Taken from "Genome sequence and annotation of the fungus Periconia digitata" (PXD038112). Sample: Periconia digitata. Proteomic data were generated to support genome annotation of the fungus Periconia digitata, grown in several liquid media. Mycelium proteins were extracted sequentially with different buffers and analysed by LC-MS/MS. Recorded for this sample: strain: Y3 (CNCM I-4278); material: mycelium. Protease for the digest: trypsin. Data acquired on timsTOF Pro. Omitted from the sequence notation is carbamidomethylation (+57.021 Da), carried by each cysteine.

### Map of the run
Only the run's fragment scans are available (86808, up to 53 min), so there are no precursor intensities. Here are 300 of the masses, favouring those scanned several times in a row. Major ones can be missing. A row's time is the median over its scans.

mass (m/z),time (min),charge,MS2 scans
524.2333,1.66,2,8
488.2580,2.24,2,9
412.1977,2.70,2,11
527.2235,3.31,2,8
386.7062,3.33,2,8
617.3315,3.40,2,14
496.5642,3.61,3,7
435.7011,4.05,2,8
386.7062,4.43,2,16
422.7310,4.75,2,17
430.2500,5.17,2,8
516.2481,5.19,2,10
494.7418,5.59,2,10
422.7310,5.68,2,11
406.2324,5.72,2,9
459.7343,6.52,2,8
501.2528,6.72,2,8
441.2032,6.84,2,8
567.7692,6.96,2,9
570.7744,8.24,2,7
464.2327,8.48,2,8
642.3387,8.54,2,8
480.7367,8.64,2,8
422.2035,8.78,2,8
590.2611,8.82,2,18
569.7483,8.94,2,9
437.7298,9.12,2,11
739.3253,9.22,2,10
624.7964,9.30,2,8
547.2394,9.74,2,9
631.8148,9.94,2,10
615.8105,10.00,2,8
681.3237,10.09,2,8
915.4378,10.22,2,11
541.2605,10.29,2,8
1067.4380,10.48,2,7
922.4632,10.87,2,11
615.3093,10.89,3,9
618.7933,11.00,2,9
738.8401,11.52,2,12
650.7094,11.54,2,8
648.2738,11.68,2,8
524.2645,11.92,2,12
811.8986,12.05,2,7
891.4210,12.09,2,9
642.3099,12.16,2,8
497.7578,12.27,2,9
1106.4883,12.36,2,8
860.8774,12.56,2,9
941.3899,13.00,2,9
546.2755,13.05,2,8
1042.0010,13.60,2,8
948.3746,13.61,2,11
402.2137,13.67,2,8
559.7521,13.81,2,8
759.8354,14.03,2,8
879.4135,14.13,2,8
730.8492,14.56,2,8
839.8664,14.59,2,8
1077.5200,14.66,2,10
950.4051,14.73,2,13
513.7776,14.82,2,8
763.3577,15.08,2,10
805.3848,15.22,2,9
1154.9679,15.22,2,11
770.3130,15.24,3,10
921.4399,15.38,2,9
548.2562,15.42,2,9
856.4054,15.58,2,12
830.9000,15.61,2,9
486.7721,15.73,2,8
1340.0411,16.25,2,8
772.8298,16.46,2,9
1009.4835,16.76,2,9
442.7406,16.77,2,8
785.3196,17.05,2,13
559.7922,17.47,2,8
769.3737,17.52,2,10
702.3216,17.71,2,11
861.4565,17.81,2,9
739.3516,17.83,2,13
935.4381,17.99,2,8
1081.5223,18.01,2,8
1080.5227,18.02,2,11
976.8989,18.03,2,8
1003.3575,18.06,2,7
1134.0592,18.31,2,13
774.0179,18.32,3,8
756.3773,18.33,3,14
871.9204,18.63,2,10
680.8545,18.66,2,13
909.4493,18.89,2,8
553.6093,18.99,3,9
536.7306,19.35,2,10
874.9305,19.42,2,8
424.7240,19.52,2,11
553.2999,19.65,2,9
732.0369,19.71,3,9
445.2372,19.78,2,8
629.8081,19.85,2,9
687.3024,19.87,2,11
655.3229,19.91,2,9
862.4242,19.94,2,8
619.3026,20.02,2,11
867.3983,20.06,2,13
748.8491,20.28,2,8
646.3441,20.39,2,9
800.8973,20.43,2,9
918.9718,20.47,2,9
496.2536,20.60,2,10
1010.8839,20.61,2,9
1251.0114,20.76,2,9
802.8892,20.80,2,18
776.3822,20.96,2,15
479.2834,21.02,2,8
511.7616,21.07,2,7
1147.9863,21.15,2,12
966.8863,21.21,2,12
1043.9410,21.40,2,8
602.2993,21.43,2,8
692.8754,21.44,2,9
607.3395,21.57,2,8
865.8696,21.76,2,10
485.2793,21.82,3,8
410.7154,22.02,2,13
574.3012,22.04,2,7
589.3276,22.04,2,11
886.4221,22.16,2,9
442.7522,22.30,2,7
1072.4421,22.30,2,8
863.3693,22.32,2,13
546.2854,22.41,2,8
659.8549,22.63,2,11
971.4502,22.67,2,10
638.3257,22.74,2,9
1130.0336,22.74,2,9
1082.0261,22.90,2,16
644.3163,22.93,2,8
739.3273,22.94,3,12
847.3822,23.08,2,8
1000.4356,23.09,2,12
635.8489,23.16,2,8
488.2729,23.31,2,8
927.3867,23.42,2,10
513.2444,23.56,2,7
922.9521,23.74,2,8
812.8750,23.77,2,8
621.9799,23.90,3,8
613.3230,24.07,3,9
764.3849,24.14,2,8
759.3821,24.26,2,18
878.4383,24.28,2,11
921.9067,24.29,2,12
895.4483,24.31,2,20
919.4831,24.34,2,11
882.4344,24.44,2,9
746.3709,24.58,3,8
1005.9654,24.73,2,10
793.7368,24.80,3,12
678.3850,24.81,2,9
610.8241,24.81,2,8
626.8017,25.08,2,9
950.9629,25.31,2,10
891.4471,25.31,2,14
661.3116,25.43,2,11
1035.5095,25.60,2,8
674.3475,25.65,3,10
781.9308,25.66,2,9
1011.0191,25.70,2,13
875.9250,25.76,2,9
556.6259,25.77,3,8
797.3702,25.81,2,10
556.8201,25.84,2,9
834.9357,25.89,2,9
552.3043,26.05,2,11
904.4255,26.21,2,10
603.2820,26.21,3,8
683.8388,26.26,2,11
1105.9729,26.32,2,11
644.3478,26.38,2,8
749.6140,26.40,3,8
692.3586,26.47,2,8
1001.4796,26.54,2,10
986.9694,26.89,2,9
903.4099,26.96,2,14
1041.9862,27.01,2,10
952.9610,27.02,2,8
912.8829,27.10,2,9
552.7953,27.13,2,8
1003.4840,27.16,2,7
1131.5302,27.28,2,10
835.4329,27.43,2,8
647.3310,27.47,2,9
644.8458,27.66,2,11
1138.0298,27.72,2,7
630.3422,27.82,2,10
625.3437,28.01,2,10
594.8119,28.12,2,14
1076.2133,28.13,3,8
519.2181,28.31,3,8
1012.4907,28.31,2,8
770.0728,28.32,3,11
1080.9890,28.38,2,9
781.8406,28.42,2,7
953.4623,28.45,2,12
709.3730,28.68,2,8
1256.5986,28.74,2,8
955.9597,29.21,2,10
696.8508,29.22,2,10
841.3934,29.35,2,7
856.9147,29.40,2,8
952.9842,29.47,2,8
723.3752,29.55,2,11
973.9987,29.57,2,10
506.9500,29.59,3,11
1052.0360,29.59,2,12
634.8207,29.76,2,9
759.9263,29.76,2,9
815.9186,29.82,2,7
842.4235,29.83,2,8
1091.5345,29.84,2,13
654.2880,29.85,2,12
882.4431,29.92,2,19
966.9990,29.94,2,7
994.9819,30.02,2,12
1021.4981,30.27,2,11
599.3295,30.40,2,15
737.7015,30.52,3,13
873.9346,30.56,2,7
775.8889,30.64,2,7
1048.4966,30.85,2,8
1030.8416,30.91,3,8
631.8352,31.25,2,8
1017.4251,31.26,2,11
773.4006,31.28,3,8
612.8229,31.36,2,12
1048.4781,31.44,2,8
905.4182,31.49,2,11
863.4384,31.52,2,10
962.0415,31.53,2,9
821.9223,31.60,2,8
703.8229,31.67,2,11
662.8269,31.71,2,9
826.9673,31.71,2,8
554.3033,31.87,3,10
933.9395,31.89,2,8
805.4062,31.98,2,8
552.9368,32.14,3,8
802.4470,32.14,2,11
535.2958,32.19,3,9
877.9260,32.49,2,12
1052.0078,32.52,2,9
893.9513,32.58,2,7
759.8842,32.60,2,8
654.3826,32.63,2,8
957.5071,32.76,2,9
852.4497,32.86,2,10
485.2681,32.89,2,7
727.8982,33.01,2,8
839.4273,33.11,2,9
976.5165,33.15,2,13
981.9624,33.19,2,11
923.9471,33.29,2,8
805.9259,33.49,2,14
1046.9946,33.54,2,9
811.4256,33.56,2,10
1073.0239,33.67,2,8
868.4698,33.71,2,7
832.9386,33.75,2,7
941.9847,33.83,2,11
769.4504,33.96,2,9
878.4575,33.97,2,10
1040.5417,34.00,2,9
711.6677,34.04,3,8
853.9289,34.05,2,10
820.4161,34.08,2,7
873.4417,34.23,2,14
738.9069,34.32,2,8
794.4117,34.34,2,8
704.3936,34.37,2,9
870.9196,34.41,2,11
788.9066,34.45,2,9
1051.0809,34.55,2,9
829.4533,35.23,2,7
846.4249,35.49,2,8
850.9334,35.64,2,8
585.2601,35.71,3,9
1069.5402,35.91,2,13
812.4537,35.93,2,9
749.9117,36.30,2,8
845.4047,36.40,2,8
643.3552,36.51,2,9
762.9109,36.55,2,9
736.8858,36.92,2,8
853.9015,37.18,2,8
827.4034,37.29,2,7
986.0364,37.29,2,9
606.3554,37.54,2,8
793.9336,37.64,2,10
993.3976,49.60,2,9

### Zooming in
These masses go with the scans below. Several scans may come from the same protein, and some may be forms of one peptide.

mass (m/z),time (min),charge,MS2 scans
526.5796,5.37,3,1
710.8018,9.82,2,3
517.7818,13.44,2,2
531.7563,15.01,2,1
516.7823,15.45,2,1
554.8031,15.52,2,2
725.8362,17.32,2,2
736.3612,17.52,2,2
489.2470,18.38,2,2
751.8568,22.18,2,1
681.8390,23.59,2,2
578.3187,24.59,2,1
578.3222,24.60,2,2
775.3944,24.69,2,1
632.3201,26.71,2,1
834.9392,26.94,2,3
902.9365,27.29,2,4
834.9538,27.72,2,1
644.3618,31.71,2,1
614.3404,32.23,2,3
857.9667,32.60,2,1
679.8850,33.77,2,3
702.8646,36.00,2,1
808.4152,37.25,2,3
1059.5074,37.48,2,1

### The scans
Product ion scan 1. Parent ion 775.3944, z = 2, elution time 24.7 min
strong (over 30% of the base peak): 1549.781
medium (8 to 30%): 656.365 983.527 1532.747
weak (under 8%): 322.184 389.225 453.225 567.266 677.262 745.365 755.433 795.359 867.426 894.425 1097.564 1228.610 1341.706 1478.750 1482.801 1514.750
Annotation:
656.37 → y7
755.43 → y8
983.53 → y10
1097.56 → y11
1228.61 → y12
1478.75 → y14
322.18 → b3
453.23 → b4
567.27 → b5
795.36 → b7
894.43 → b8
1549.78 → parent
Interpretation: AHLMNPMVPGLQGGK
Match probability: 0.99
From: Tyrosine--tRNA ligase (PDIGIT_LOCUS8394, A0A9W4XKI3)

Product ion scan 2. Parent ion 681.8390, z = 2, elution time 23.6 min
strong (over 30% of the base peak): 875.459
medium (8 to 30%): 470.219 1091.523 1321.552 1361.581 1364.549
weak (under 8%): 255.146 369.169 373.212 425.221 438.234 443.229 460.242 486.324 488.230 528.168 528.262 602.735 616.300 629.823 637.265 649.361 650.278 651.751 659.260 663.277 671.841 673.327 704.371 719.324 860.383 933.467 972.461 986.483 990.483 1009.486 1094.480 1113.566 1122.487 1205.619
Annotation:
373.21 → y3
649.36 → y5
875.46 → y7
438.23 → y7++
1091.52 → y9
488.23 → b5
990.48 → b9
986.48 → y8-H2O
470.22 → b5-H2O
972.46 → b9-H2O
673.33 → parent-NH3++
Interpretation: ASLSEPEYIPTR
Match probability: 0.90
From: Protein arginine methyltransferase NDUFAF7 (PDIGIT_LOCUS1780, A0A9W4XEG7)

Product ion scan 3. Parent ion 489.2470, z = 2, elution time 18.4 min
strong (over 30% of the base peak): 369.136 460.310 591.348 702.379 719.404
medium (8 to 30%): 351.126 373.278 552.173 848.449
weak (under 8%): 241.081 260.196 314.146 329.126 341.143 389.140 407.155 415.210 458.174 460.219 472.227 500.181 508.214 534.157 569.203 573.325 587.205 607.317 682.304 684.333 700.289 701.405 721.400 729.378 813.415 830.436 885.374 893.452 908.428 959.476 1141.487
Annotation:
260.20 → y2
373.28 → y3
460.31 → y4
591.35 → y5
719.40 → y6
848.45 → y7
702.38 → y6-NH3
830.44 → y7-H2O
241.08 → b2-H2O
369.14 → b3-H2O
500.18 → b4-H2O
587.21 → b5-H2O
700.29 → b6-H2O
460.22 → QMSL internal
Interpretation: EEQMSLIK
Match probability: 0.99
From: Tyrosine--tRNA ligase (PDIGIT_LOCUS8394, A0A9W4XKI3)

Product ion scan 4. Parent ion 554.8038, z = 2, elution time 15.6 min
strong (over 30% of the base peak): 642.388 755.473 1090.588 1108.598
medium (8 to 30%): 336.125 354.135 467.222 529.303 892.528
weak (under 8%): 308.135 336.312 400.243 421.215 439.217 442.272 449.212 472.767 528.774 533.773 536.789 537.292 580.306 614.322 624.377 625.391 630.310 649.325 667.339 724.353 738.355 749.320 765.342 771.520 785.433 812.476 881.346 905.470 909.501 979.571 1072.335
Annotation:
442.27 → y4
529.30 → y5
642.39 → y6
755.47 → y7
892.53 → y8
979.57 → y9
354.14 → b3
467.22 → b4
580.31 → b5
667.34 → b6
724.35 → b7
624.38 → y6-H2O
336.13 → b3-H2O
449.21 → b4-H2O
649.33 → b6-H2O
1108.60 → parent
Interpretation: ESHILSGPLR
Match probability: 0.99
From: AB hydrolase-1 domain-containing protein (PDIGIT_LOCUS12465, A0A9W4UQU6)

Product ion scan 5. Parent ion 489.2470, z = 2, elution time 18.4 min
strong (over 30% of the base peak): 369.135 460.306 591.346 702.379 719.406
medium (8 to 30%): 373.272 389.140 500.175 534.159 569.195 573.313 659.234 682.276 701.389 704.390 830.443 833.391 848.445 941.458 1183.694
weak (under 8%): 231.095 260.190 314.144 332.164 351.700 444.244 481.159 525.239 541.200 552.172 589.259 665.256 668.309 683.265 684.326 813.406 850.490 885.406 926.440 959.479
The same precursor as scan 3 and at about the same time. Shared peaks include scan 3's y4, y5, y6 and y7.
Annotation:
460.31 → y4
591.35 → y5
719.41 → y6
848.45 → y7
701.39 → y6-H2O
702.38 → y6-NH3
351.70 → y6-NH3++
830.44 → y7-H2O
369.14 → b3-H2O
500.18 → b4-H2O
231.10 → a2
332.16 → MSL internal
Interpretation: EEQMSLIK
Match probability: 0.98
From: Tyrosine--tRNA ligase (PDIGIT_LOCUS8394, A0A9W4XKI3)

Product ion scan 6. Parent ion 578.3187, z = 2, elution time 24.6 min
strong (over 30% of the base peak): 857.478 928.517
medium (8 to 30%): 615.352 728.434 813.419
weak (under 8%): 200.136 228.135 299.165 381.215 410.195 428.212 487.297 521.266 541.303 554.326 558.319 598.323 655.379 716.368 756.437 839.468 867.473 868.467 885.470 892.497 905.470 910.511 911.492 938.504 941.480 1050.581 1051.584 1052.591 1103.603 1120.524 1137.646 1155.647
Annotation:
487.30 → y4
615.35 → y5
728.43 → y6
857.48 → y7
928.52 → y8
228.14 → b2
428.21 → b4
541.30 → b5
868.47 → b8
598.32 → y5-NH3
839.47 → y7-H2O
910.51 → y8-H2O
911.49 → y8-NH3
200.14 → a2
1155.65 → parent
Interpretation: NIAELQAQLR
Match probability: 0.99
From: Tyrosine--tRNA ligase (PDIGIT_LOCUS8394, A0A9W4XKI3)

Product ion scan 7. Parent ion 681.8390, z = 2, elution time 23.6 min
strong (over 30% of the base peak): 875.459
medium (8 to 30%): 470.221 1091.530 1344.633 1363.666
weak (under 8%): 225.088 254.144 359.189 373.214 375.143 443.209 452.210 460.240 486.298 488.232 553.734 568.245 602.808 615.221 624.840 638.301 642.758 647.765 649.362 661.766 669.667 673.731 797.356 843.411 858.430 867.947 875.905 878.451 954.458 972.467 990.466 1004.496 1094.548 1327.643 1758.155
Same precursor as scan 2 and at about the same time. Shared peaks include scan 2's b5, b9, y3, y5, y7 and y9.
Annotation:
373.21 → y3
486.30 → y4
649.36 → y5
875.46 → y7
1004.50 → y8
1091.53 → y9
602.81 → y10++
359.19 → b4
488.23 → b5
990.47 → b9
858.43 → y7-NH3
254.14 → b3-H2O
470.22 → b5-H2O
972.47 → b9-H2O
Interpretation: ASLSEPEYIPTR
Match probability: 0.99
From: Protein arginine methyltransferase NDUFAF7 (PDIGIT_LOCUS1780, A0A9W4XEG7)

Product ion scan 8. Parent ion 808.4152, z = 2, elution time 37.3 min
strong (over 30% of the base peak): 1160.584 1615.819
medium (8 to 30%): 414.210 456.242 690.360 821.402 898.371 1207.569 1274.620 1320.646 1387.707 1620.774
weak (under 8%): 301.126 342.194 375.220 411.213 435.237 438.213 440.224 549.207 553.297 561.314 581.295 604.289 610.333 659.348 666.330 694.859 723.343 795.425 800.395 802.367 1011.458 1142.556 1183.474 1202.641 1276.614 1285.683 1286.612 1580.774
Annotation:
375.22 → y3
561.31 → y5
690.36 → y6
821.40 → y7
411.21 → y7++
1160.58 → y10
1274.62 → y11
1387.71 → y12
342.19 → b3
456.24 → b4
553.30 → b5
795.43 → b7
1142.56 → b10
1615.82 → parent
Interpretation: EVLNPEIMESVLDK
Match probability: 0.99
From: Tyrosine--tRNA ligase (PDIGIT_LOCUS8394, A0A9W4XKI3)

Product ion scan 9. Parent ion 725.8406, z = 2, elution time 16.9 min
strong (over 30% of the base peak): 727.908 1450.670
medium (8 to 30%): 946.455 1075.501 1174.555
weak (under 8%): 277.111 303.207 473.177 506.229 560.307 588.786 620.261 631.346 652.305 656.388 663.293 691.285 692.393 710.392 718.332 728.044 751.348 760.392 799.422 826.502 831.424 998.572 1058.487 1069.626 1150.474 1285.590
Annotation:
303.21 → y2
560.31 → y5
631.35 → y6
760.39 → y7
831.42 → y8
946.46 → y9
1075.50 → y10
1174.56 → y11
652.31 → y12++
277.11 → b2
620.26 → b5
691.29 → b6
1058.49 → y10-NH3
1285.59 → y12-H2O
663.29 → a6
1450.67 → parent
Interpretation: FEVEDAEAAADKR
Match probability: 0.99
From: Replication termination factor 2 (PDIGIT_LOCUS13442, A0A9W4XYS0)

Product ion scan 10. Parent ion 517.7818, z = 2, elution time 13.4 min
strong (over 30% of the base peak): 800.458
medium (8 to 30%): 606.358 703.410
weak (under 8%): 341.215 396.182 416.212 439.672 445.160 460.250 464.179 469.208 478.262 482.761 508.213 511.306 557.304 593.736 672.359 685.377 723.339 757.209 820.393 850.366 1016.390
Annotation:
341.22 → y3
606.36 → y6
703.41 → y7
800.46 → y8
557.30 → PPPPAP internal
Interpretation: AYPPPPAPPK
Match probability: 0.90
From: Tyrosine--tRNA ligase (PDIGIT_LOCUS8394, A0A9W4XKI3)

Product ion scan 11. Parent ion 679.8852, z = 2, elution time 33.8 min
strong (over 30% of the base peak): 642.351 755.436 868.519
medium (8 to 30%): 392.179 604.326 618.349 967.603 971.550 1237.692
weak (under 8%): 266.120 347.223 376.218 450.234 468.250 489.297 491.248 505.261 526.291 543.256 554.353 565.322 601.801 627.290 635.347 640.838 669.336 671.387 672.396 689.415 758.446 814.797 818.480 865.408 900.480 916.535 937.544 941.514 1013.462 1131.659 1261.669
Annotation:
642.35 → y6
755.44 → y7
868.52 → y8
967.60 → y9
392.18 → b3
491.25 → b4
604.33 → b5
376.22 → YVL internal
505.26 → EYVL internal
Interpretation: VEYVLLPAGELR
Match probability: 0.85
Lower-ranked matches: none of these (prob. 0.15)
From: Tyrosine--tRNA ligase (PDIGIT_LOCUS8394, A0A9W4XKI3)

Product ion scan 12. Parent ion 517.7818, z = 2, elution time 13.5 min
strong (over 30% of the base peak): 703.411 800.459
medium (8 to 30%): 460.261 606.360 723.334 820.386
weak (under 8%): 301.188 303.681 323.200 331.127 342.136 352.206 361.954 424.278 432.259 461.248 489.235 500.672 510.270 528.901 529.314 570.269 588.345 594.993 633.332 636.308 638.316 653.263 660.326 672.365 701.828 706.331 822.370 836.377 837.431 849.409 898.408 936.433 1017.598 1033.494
Same precursor as scan 10 and at about the same time. The peaks in common include that scan's y6, y7 and y8.
Annotation:
606.36 → y6
303.68 → y6++
703.41 → y7
352.21 → y7++
800.46 → y8
Interpretation: AYPPPPAPPK
Match probability: 0.90
From: Tyrosine--tRNA ligase (PDIGIT_LOCUS8394, A0A9W4XKI3)

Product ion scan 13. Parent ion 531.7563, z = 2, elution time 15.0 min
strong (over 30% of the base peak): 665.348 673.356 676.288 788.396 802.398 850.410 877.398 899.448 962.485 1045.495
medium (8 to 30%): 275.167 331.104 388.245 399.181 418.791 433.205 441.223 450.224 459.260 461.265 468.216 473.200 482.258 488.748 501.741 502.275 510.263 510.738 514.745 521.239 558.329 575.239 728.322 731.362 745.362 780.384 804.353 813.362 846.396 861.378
Annotation:
459.26 → y4
558.33 → y5
673.36 → y6
802.40 → y7
899.45 → y8
450.22 → y8++
441.22 → y8-H2O++
Interpretation: YPEDVANVR
Match probability: 0.90
From: AB hydrolase-1 domain-containing protein (PDIGIT_LOCUS12465, A0A9W4UQU6)

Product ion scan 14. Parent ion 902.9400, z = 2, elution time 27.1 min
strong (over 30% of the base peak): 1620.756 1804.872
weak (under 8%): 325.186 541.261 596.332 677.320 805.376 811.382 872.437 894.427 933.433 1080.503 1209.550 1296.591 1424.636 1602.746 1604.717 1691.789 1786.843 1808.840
Annotation:
677.32 → y5
805.38 → y6
933.43 → y7
1080.50 → y8
1209.55 → y9
1296.59 → y10
1424.64 → y11
1620.76 → y13
1691.79 → y14
596.33 → b6
872.44 → b8
1602.75 → y13-H2O
894.43 → parent-NH3++
1804.87 → parent
325.19 → PVQ internal
541.26 → PVQSE internal
Interpretation: LAPVQSEFQQNETWK
Match probability: 0.99
From: Tyrosine--tRNA ligase (PDIGIT_LOCUS8394, A0A9W4XKI3)

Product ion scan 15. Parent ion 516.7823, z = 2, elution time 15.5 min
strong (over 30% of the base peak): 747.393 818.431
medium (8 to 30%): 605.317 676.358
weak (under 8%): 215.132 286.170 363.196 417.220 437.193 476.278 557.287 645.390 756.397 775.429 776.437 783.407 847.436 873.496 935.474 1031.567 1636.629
Annotation:
363.20 → y3
476.28 → y4
605.32 → y5
676.36 → y6
747.39 → y7
818.43 → y8
286.17 → b3
557.29 → b6
Interpretation: TIAAAEITSR
Match probability: 0.99
From: AB hydrolase-1 domain-containing protein (PDIGIT_LOCUS12465, A0A9W4UQU6)

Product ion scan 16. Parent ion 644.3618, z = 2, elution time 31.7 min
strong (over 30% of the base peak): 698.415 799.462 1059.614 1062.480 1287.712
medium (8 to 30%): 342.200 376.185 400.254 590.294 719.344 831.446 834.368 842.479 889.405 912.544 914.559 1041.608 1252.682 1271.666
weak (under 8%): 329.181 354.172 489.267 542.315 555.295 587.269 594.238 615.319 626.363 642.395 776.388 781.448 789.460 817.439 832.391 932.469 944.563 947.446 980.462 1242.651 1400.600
Annotation:
400.25 → y4
698.42 → y8
799.46 → y9
912.54 → y10
1059.61 → y11
376.19 → b3
489.27 → b4
817.44 → b8
781.45 → y9-H2O
1041.61 → y11-H2O
329.18 → LTGG internal
Interpretation: EVFLTGGLAPVGK
Match probability: 0.99
From: AB hydrolase-1 domain-containing protein (PDIGIT_LOCUS12465, A0A9W4UQU6)

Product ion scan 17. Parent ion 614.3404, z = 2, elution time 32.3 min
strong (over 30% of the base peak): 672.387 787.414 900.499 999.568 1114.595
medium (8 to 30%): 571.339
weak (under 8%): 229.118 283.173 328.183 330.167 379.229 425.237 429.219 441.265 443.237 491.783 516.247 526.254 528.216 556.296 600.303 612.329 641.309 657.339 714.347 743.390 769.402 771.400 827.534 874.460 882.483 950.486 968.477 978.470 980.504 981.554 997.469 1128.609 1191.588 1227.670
Annotation:
571.34 → y5
672.39 → y6
787.41 → y7
900.50 → y8
999.57 → y9
1114.60 → y10
229.12 → b2
328.18 → b3
441.27 → b4
556.30 → b5
657.34 → b6
968.48 → b9
769.40 → y7-H2O
882.48 → y8-H2O
981.55 → y9-H2O
491.78 → y9-NH3++
950.49 → b9-H2O
1227.67 → parent
425.24 → PDVI internal
Interpretation: IDVLDTPDVIK
Match probability: 0.99
From: Tyrosine--tRNA ligase (PDIGIT_LOCUS8394, A0A9W4XKI3)

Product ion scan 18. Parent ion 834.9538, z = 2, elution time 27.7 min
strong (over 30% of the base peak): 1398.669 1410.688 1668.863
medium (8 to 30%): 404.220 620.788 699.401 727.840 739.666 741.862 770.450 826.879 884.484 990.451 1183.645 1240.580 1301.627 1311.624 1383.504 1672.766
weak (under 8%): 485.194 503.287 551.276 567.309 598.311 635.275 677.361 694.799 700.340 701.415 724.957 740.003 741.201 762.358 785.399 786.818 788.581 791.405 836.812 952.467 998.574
Annotation:
404.22 → y3
503.29 → y4
699.40 → y6
770.45 → y7
884.48 → y8
1183.65 → y11
677.36 → y13++
785.40 → b8
952.47 → b10-H2O
1668.86 → parent
Interpretation: LSDAVEGINAPVVQTR
Match probability: 0.90
From: Protein arginine methyltransferase NDUFAF7 (PDIGIT_LOCUS1780, A0A9W4XEG7)

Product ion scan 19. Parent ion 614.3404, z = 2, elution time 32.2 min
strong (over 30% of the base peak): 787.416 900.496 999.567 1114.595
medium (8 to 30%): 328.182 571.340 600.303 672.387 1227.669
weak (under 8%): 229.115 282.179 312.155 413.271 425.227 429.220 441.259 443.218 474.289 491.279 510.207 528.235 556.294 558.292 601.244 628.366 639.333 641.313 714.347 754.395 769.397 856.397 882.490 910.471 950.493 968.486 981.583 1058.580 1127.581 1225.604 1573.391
The same precursor as scan 17 and at about the same time. Recurring here: that scan's b5, b9, y5, y6, y7, y8, y9 and y10.
Annotation:
474.29 → y4
571.34 → y5
672.39 → y6
787.42 → y7
900.50 → y8
999.57 → y9
1114.60 → y10
229.12 → b2
328.18 → b3
556.29 → b5
754.40 → b7
968.49 → b9
769.40 → y7-H2O
882.49 → y8-H2O
491.28 → y9-H2O++
639.33 → b6-H2O
1227.67 → parent
312.16 → PDV internal
Interpretation: IDVLDTPDVIK
Match probability: 0.99
From: Tyrosine--tRNA ligase (PDIGIT_LOCUS8394, A0A9W4XKI3)

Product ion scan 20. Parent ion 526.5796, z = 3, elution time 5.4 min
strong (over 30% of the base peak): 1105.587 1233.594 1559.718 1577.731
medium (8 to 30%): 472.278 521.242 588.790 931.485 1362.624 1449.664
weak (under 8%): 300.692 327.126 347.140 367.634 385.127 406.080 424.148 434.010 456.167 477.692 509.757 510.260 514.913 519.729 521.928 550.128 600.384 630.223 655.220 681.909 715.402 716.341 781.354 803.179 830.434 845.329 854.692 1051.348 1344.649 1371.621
Annotation:
472.28 → y4
300.69 → y5++
715.40 → y6
830.43 → y7
509.76 → y9++
588.79 → y11++
1233.59 → y12
1362.62 → y13
1449.66 → y14
327.13 → b3-H2O
385.13 → b4-NH3
456.17 → b5-NH3
1577.73 → parent
Interpretation: QSEGASSTDDKPLSR
Match probability: 0.99
From: Tyrosine--tRNA ligase (PDIGIT_LOCUS8394, A0A9W4XKI3)

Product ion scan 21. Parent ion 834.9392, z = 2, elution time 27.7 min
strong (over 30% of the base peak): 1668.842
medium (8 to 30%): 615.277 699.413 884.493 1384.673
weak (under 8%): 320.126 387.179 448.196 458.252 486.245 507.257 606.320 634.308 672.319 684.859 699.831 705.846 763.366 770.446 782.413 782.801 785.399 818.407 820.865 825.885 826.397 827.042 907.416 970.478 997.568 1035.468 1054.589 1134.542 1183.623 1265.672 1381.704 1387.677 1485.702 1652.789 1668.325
The same precursor as scan 18 and at about the same time. The peaks in common include scan 18's b8, y6, y7, y8 and y11.
Annotation:
699.41 → y6
770.45 → y7
884.49 → y8
997.57 → y9
1054.59 → y10
1183.62 → y11
387.18 → b4
486.25 → b5
672.32 → b7
785.40 → b8
970.48 → b10
1265.67 → b13
Interpretation: LSDAVEGINAPVVQTR
Match probability: 0.90
From: Protein arginine methyltransferase NDUFAF7 (PDIGIT_LOCUS1780, A0A9W4XEG7)

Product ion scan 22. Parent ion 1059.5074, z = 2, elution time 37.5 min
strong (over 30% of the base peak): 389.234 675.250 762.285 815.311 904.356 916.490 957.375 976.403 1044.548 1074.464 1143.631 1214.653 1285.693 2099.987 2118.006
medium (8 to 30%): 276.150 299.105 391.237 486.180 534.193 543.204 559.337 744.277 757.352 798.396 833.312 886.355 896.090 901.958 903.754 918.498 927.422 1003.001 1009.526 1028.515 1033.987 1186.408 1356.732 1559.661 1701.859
Annotation:
276.15 → y2
389.23 → y3
559.34 → y5
916.49 → y8
1044.55 → y9
1143.63 → y10
1214.65 → y11
1285.69 → y12
1356.73 → y13
1701.86 → y17
901.96 → y18++
1003.00 → y20++
675.25 → b7
762.29 → b8
833.31 → b9
904.36 → b10
1074.46 → b12
1559.66 → b16
486.18 → b5-H2O
543.20 → b6-H2O
744.28 → b8-H2O
815.31 → b9-H2O
886.36 → b10-H2O
957.38 → b11-H2O
2118.01 → parent
Interpretation: [Acetyl]-ADSTSGNSAAAVQDEIAVLEK
Match probability: 0.99
From: Tyrosine--tRNA ligase (PDIGIT_LOCUS8394, A0A9W4XKI3)

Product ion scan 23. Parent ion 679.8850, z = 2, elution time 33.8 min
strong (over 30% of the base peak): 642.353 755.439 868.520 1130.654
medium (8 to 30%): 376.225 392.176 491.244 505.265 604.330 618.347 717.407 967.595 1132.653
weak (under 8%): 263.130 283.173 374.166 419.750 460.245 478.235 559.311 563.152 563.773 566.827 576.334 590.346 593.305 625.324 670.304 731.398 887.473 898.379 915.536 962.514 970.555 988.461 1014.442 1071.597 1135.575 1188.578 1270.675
Same precursor as scan 11 and at about the same time. Shared peaks include that scan's b3, b4, b5, y6, y7, y8 and y9.
Annotation:
642.35 → y6
755.44 → y7
868.52 → y8
967.60 → y9
1130.65 → y10
392.18 → b3
491.24 → b4
604.33 → b5
717.41 → b6
625.32 → y6-NH3
374.17 → b3-H2O
576.33 → a5
505.27 → EYVL internal
Interpretation: VEYVLLPAGELR
Match probability: 0.90
From: Tyrosine--tRNA ligase (PDIGIT_LOCUS8394, A0A9W4XKI3)

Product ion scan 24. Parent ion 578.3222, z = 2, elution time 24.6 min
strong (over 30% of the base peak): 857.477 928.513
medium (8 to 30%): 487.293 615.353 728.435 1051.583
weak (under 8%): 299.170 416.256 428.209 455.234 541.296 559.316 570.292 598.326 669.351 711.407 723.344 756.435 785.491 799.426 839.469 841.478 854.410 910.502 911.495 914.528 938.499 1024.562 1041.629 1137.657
The same precursor as scan 6 and at about the same time. Recurring here: scan 6's b4, b5, y4, y5, y6, y7 and y8.
Annotation:
416.26 → y3
487.29 → y4
615.35 → y5
728.44 → y6
857.48 → y7
928.51 → y8
299.17 → b3
428.21 → b4
541.30 → b5
669.35 → b6
598.33 → y5-NH3
711.41 → y6-NH3
839.47 → y7-H2O
910.50 → y8-H2O
911.50 → y8-NH3
1024.56 → y9-NH3
Interpretation: NIAELQAQLR
Match probability: 0.99
From: Tyrosine--tRNA ligase (PDIGIT_LOCUS8394, A0A9W4XKI3)

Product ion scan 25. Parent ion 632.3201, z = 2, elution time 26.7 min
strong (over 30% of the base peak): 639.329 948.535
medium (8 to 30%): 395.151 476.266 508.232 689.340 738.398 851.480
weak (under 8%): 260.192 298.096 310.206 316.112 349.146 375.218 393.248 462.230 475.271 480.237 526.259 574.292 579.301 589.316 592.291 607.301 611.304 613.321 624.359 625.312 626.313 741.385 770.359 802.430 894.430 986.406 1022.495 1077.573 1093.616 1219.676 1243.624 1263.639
Annotation:
260.19 → y2
375.22 → y3
476.27 → y4
639.33 → y5
738.40 → y6
851.48 → y7
948.54 → y8
1077.57 → y9
316.11 → b3
625.31 → b6
298.10 → b3-H2O
395.15 → b4-H2O
508.23 → b5-H2O
607.30 → b6-H2O
770.36 → b7-H2O
1263.64 → parent
689.34 → PLVYTD internal
Interpretation: EGEPLVYTDIK
Match probability: 0.99
From: Tyrosine--tRNA ligase (PDIGIT_LOCUS8394, A0A9W4XKI3)

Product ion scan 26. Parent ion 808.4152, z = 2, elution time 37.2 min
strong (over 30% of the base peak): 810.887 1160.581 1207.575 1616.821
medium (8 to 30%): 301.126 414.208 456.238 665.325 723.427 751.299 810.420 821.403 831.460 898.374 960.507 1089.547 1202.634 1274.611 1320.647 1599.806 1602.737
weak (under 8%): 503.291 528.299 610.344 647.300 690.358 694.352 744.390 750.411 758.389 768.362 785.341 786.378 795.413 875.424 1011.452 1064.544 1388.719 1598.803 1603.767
The same precursor as scan 8 and at about the same time. Shared peaks include that scan's b4, b7, y6, y7, y10 and y11.
Annotation:
690.36 → y6
821.40 → y7
1160.58 → y10
1274.61 → y11
694.35 → y12++
456.24 → b4
795.41 → b7
Interpretation: EVLNPEIMESVLDK
Match probability: 0.90
From: Tyrosine--tRNA ligase (PDIGIT_LOCUS8394, A0A9W4XKI3)

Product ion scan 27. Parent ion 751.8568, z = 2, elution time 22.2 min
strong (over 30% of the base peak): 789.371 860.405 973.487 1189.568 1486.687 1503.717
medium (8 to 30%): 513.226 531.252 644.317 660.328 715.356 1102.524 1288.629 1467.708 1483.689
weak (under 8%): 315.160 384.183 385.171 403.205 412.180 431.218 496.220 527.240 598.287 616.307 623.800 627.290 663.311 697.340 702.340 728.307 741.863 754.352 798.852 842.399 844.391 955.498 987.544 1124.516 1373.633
Annotation: -
Interpretation: none found

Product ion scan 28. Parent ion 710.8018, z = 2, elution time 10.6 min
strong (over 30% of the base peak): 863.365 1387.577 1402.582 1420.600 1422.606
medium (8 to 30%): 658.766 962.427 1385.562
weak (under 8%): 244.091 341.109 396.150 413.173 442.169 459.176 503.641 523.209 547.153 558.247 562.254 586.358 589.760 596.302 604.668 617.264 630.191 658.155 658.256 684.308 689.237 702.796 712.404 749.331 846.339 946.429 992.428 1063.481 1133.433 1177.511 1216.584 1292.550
Annotation:
749.33 → y6
863.37 → y7
962.43 → y8
1063.48 → y9
1177.51 → y10
1292.55 → y11
244.09 → b2
459.18 → b4
558.25 → b5
617.26 → y5-NH3
846.34 → y7-NH3
341.11 → b3-NH3
1420.60 → parent
Interpretation: QDNTVNDCEAVR
Match probability: 0.99
From: AB hydrolase-1 domain-containing protein (PDIGIT_LOCUS12465, A0A9W4UQU6)

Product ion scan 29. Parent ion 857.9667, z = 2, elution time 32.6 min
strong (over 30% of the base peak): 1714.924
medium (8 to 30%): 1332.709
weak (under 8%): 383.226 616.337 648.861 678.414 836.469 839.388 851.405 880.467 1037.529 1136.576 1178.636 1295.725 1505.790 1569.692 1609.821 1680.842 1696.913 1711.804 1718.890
Annotation:
1037.53 → y10
1136.58 → y11
1332.71 → y13
383.23 → b4
678.41 → b7
880.47 → b9
1178.64 → b13
1714.92 → parent
Interpretation: PLATPVVSDGAGLLYNK
Match probability: 0.90
From: Replication termination factor 2 (PDIGIT_LOCUS13442, A0A9W4XYS0)

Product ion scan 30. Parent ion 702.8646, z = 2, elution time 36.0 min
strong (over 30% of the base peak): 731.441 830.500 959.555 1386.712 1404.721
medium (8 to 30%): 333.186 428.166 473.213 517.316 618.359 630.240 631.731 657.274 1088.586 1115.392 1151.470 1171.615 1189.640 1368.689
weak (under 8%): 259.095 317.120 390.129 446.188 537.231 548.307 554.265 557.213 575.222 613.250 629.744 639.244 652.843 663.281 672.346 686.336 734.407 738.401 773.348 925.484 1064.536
Annotation:
333.19 → y2
517.32 → y4
618.36 → y5
731.44 → y6
830.50 → y7
959.56 → y8
1088.59 → y9
1189.64 → y10
446.19 → b4
575.22 → b5
1171.62 → y10-H2O
557.21 → b5-H2O
657.27 → b6-NH3
1404.72 → parent
Interpretation: TNTEEVLTALWK
Match probability: 0.99
From: AB hydrolase-1 domain-containing protein (PDIGIT_LOCUS12465, A0A9W4UQU6)

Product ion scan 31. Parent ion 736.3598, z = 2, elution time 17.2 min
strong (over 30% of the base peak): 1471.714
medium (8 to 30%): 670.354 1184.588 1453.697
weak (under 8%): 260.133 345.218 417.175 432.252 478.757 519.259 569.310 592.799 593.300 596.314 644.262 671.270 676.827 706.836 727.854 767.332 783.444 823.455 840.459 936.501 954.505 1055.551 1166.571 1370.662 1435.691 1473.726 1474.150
Annotation:
345.22 → y3
432.25 → y4
569.31 → y5
670.35 → y6
783.44 → y7
840.46 → y8
954.51 → y9
1055.55 → y10
1184.59 → y11
592.80 → y11++
1370.66 → y12
417.18 → b3
936.50 → y9-H2O
1166.57 → y11-H2O
676.83 → y12-H2O++
671.27 → b6-H2O
260.13 → a2
727.85 → parent-NH3++
1471.71 → parent
593.30 → y11++ M+1
Interpretation: TWETNGITHSGLR
Match probability: 0.99
From: AB hydrolase-1 domain-containing protein (PDIGIT_LOCUS12465, A0A9W4UQU6)

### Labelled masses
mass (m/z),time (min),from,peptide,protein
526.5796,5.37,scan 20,QSEGASSTDDKPLSR,Tyrosine--tRNA ligase (A0A9W4XKI3)
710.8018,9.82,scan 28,QDNTVNDCEAVR,AB hydrolase-1 domain-containing protein (A0A9W4UQU6)
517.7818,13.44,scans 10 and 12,AYPPPPAPPK,Tyrosine--tRNA ligase (A0A9W4XKI3)
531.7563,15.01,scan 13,YPEDVANVR,AB hydrolase-1 domain-containing protein (A0A9W4UQU6)
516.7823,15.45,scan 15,TIAAAEITSR,AB hydrolase-1 domain-containing protein (A0A9W4UQU6)
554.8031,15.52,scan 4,ESHILSGPLR,AB hydrolase-1 domain-containing protein (A0A9W4UQU6)
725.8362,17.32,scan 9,FEVEDAEAAADKR,Replication termination factor 2 (A0A9W4XYS0)
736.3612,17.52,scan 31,TWETNGITHSGLR,AB hydrolase-1 domain-containing protein (A0A9W4UQU6)
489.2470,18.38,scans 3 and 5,EEQMSLIK,Tyrosine--tRNA ligase (A0A9W4XKI3)
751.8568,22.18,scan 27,unlabelled,-
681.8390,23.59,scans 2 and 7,ASLSEPEYIPTR,Protein arginine methyltransferase NDUFAF7 (A0A9W4XEG7)
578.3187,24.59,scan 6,NIAELQAQLR,Tyrosine--tRNA ligase (A0A9W4XKI3)
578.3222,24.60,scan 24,NIAELQAQLR,Tyrosine--tRNA ligase (A0A9W4XKI3)
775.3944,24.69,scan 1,AHLMNPMVPGLQGGK,Tyrosine--tRNA ligase (A0A9W4XKI3)
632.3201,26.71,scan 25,EGEPLVYTDIK,Tyrosine--tRNA ligase (A0A9W4XKI3)
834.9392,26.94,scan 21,LSDAVEGINAPVVQTR,Protein arginine methyltransferase NDUFAF7 (A0A9W4XEG7)
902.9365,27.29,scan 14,LAPVQSEFQQNETWK,Tyrosine--tRNA ligase (A0A9W4XKI3)
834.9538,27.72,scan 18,LSDAVEGINAPVVQTR,Protein arginine methyltransferase NDUFAF7 (A0A9W4XEG7)
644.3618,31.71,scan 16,EVFLTGGLAPVGK,AB hydrolase-1 domain-containing protein (A0A9W4UQU6)
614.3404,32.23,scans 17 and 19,IDVLDTPDVIK,Tyrosine--tRNA ligase (A0A9W4XKI3)
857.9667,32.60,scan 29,PLATPVVSDGAGLLYNK,Replication termination factor 2 (A0A9W4XYS0)
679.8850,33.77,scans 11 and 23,VEYVLLPAGELR,Tyrosine--tRNA ligase (A0A9W4XKI3)
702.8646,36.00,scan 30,TNTEEVLTALWK,AB hydrolase-1 domain-containing protein (A0A9W4UQU6)
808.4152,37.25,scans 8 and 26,EVLNPEIMESVLDK,Tyrosine--tRNA ligase (A0A9W4XKI3)
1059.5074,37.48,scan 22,[Acetyl]-ADSTSGNSAAAVQDEIAVLEK,Tyrosine--tRNA ligase (A0A9W4XKI3)

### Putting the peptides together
- Scans 1, 3, 5, 6, 8, 10, 11, 12, 14, 17, 19, 20, 22, 23, 24, 25 and 26: 11 peptides of Tyrosine--tRNA ligase (PDIGIT_LOCUS8394, A0A9W4XKI3). These scans cover residues 2-32, 42-64, 69-82, 258-272, 282-292, 314-325, 337-347, 375-389 and 395-404 of its 464 residues.
- Scans 2, 7, 18 and 21: 2 peptides of Protein arginine methyltransferase NDUFAF7 (PDIGIT_LOCUS1780, A0A9W4XEG7). These scans cover residues 379-390 and 415-430 of its 511 residues.
- Scans 4, 13, 15, 16, 28, 30 and 31: 7 peptides of AB hydrolase-1 domain-containing protein (PDIGIT_LOCUS12465, A0A9W4UQU6). These scans cover residues 29-48, 162-173, 212-224, 248-256 and 460-484 of its 489 residues.
- Scans 9 and 29: 2 peptides of Replication termination factor 2 (PDIGIT_LOCUS13442, A0A9W4XYS0). These scans cover residues 48-64 and 99-111 of its 328 residues.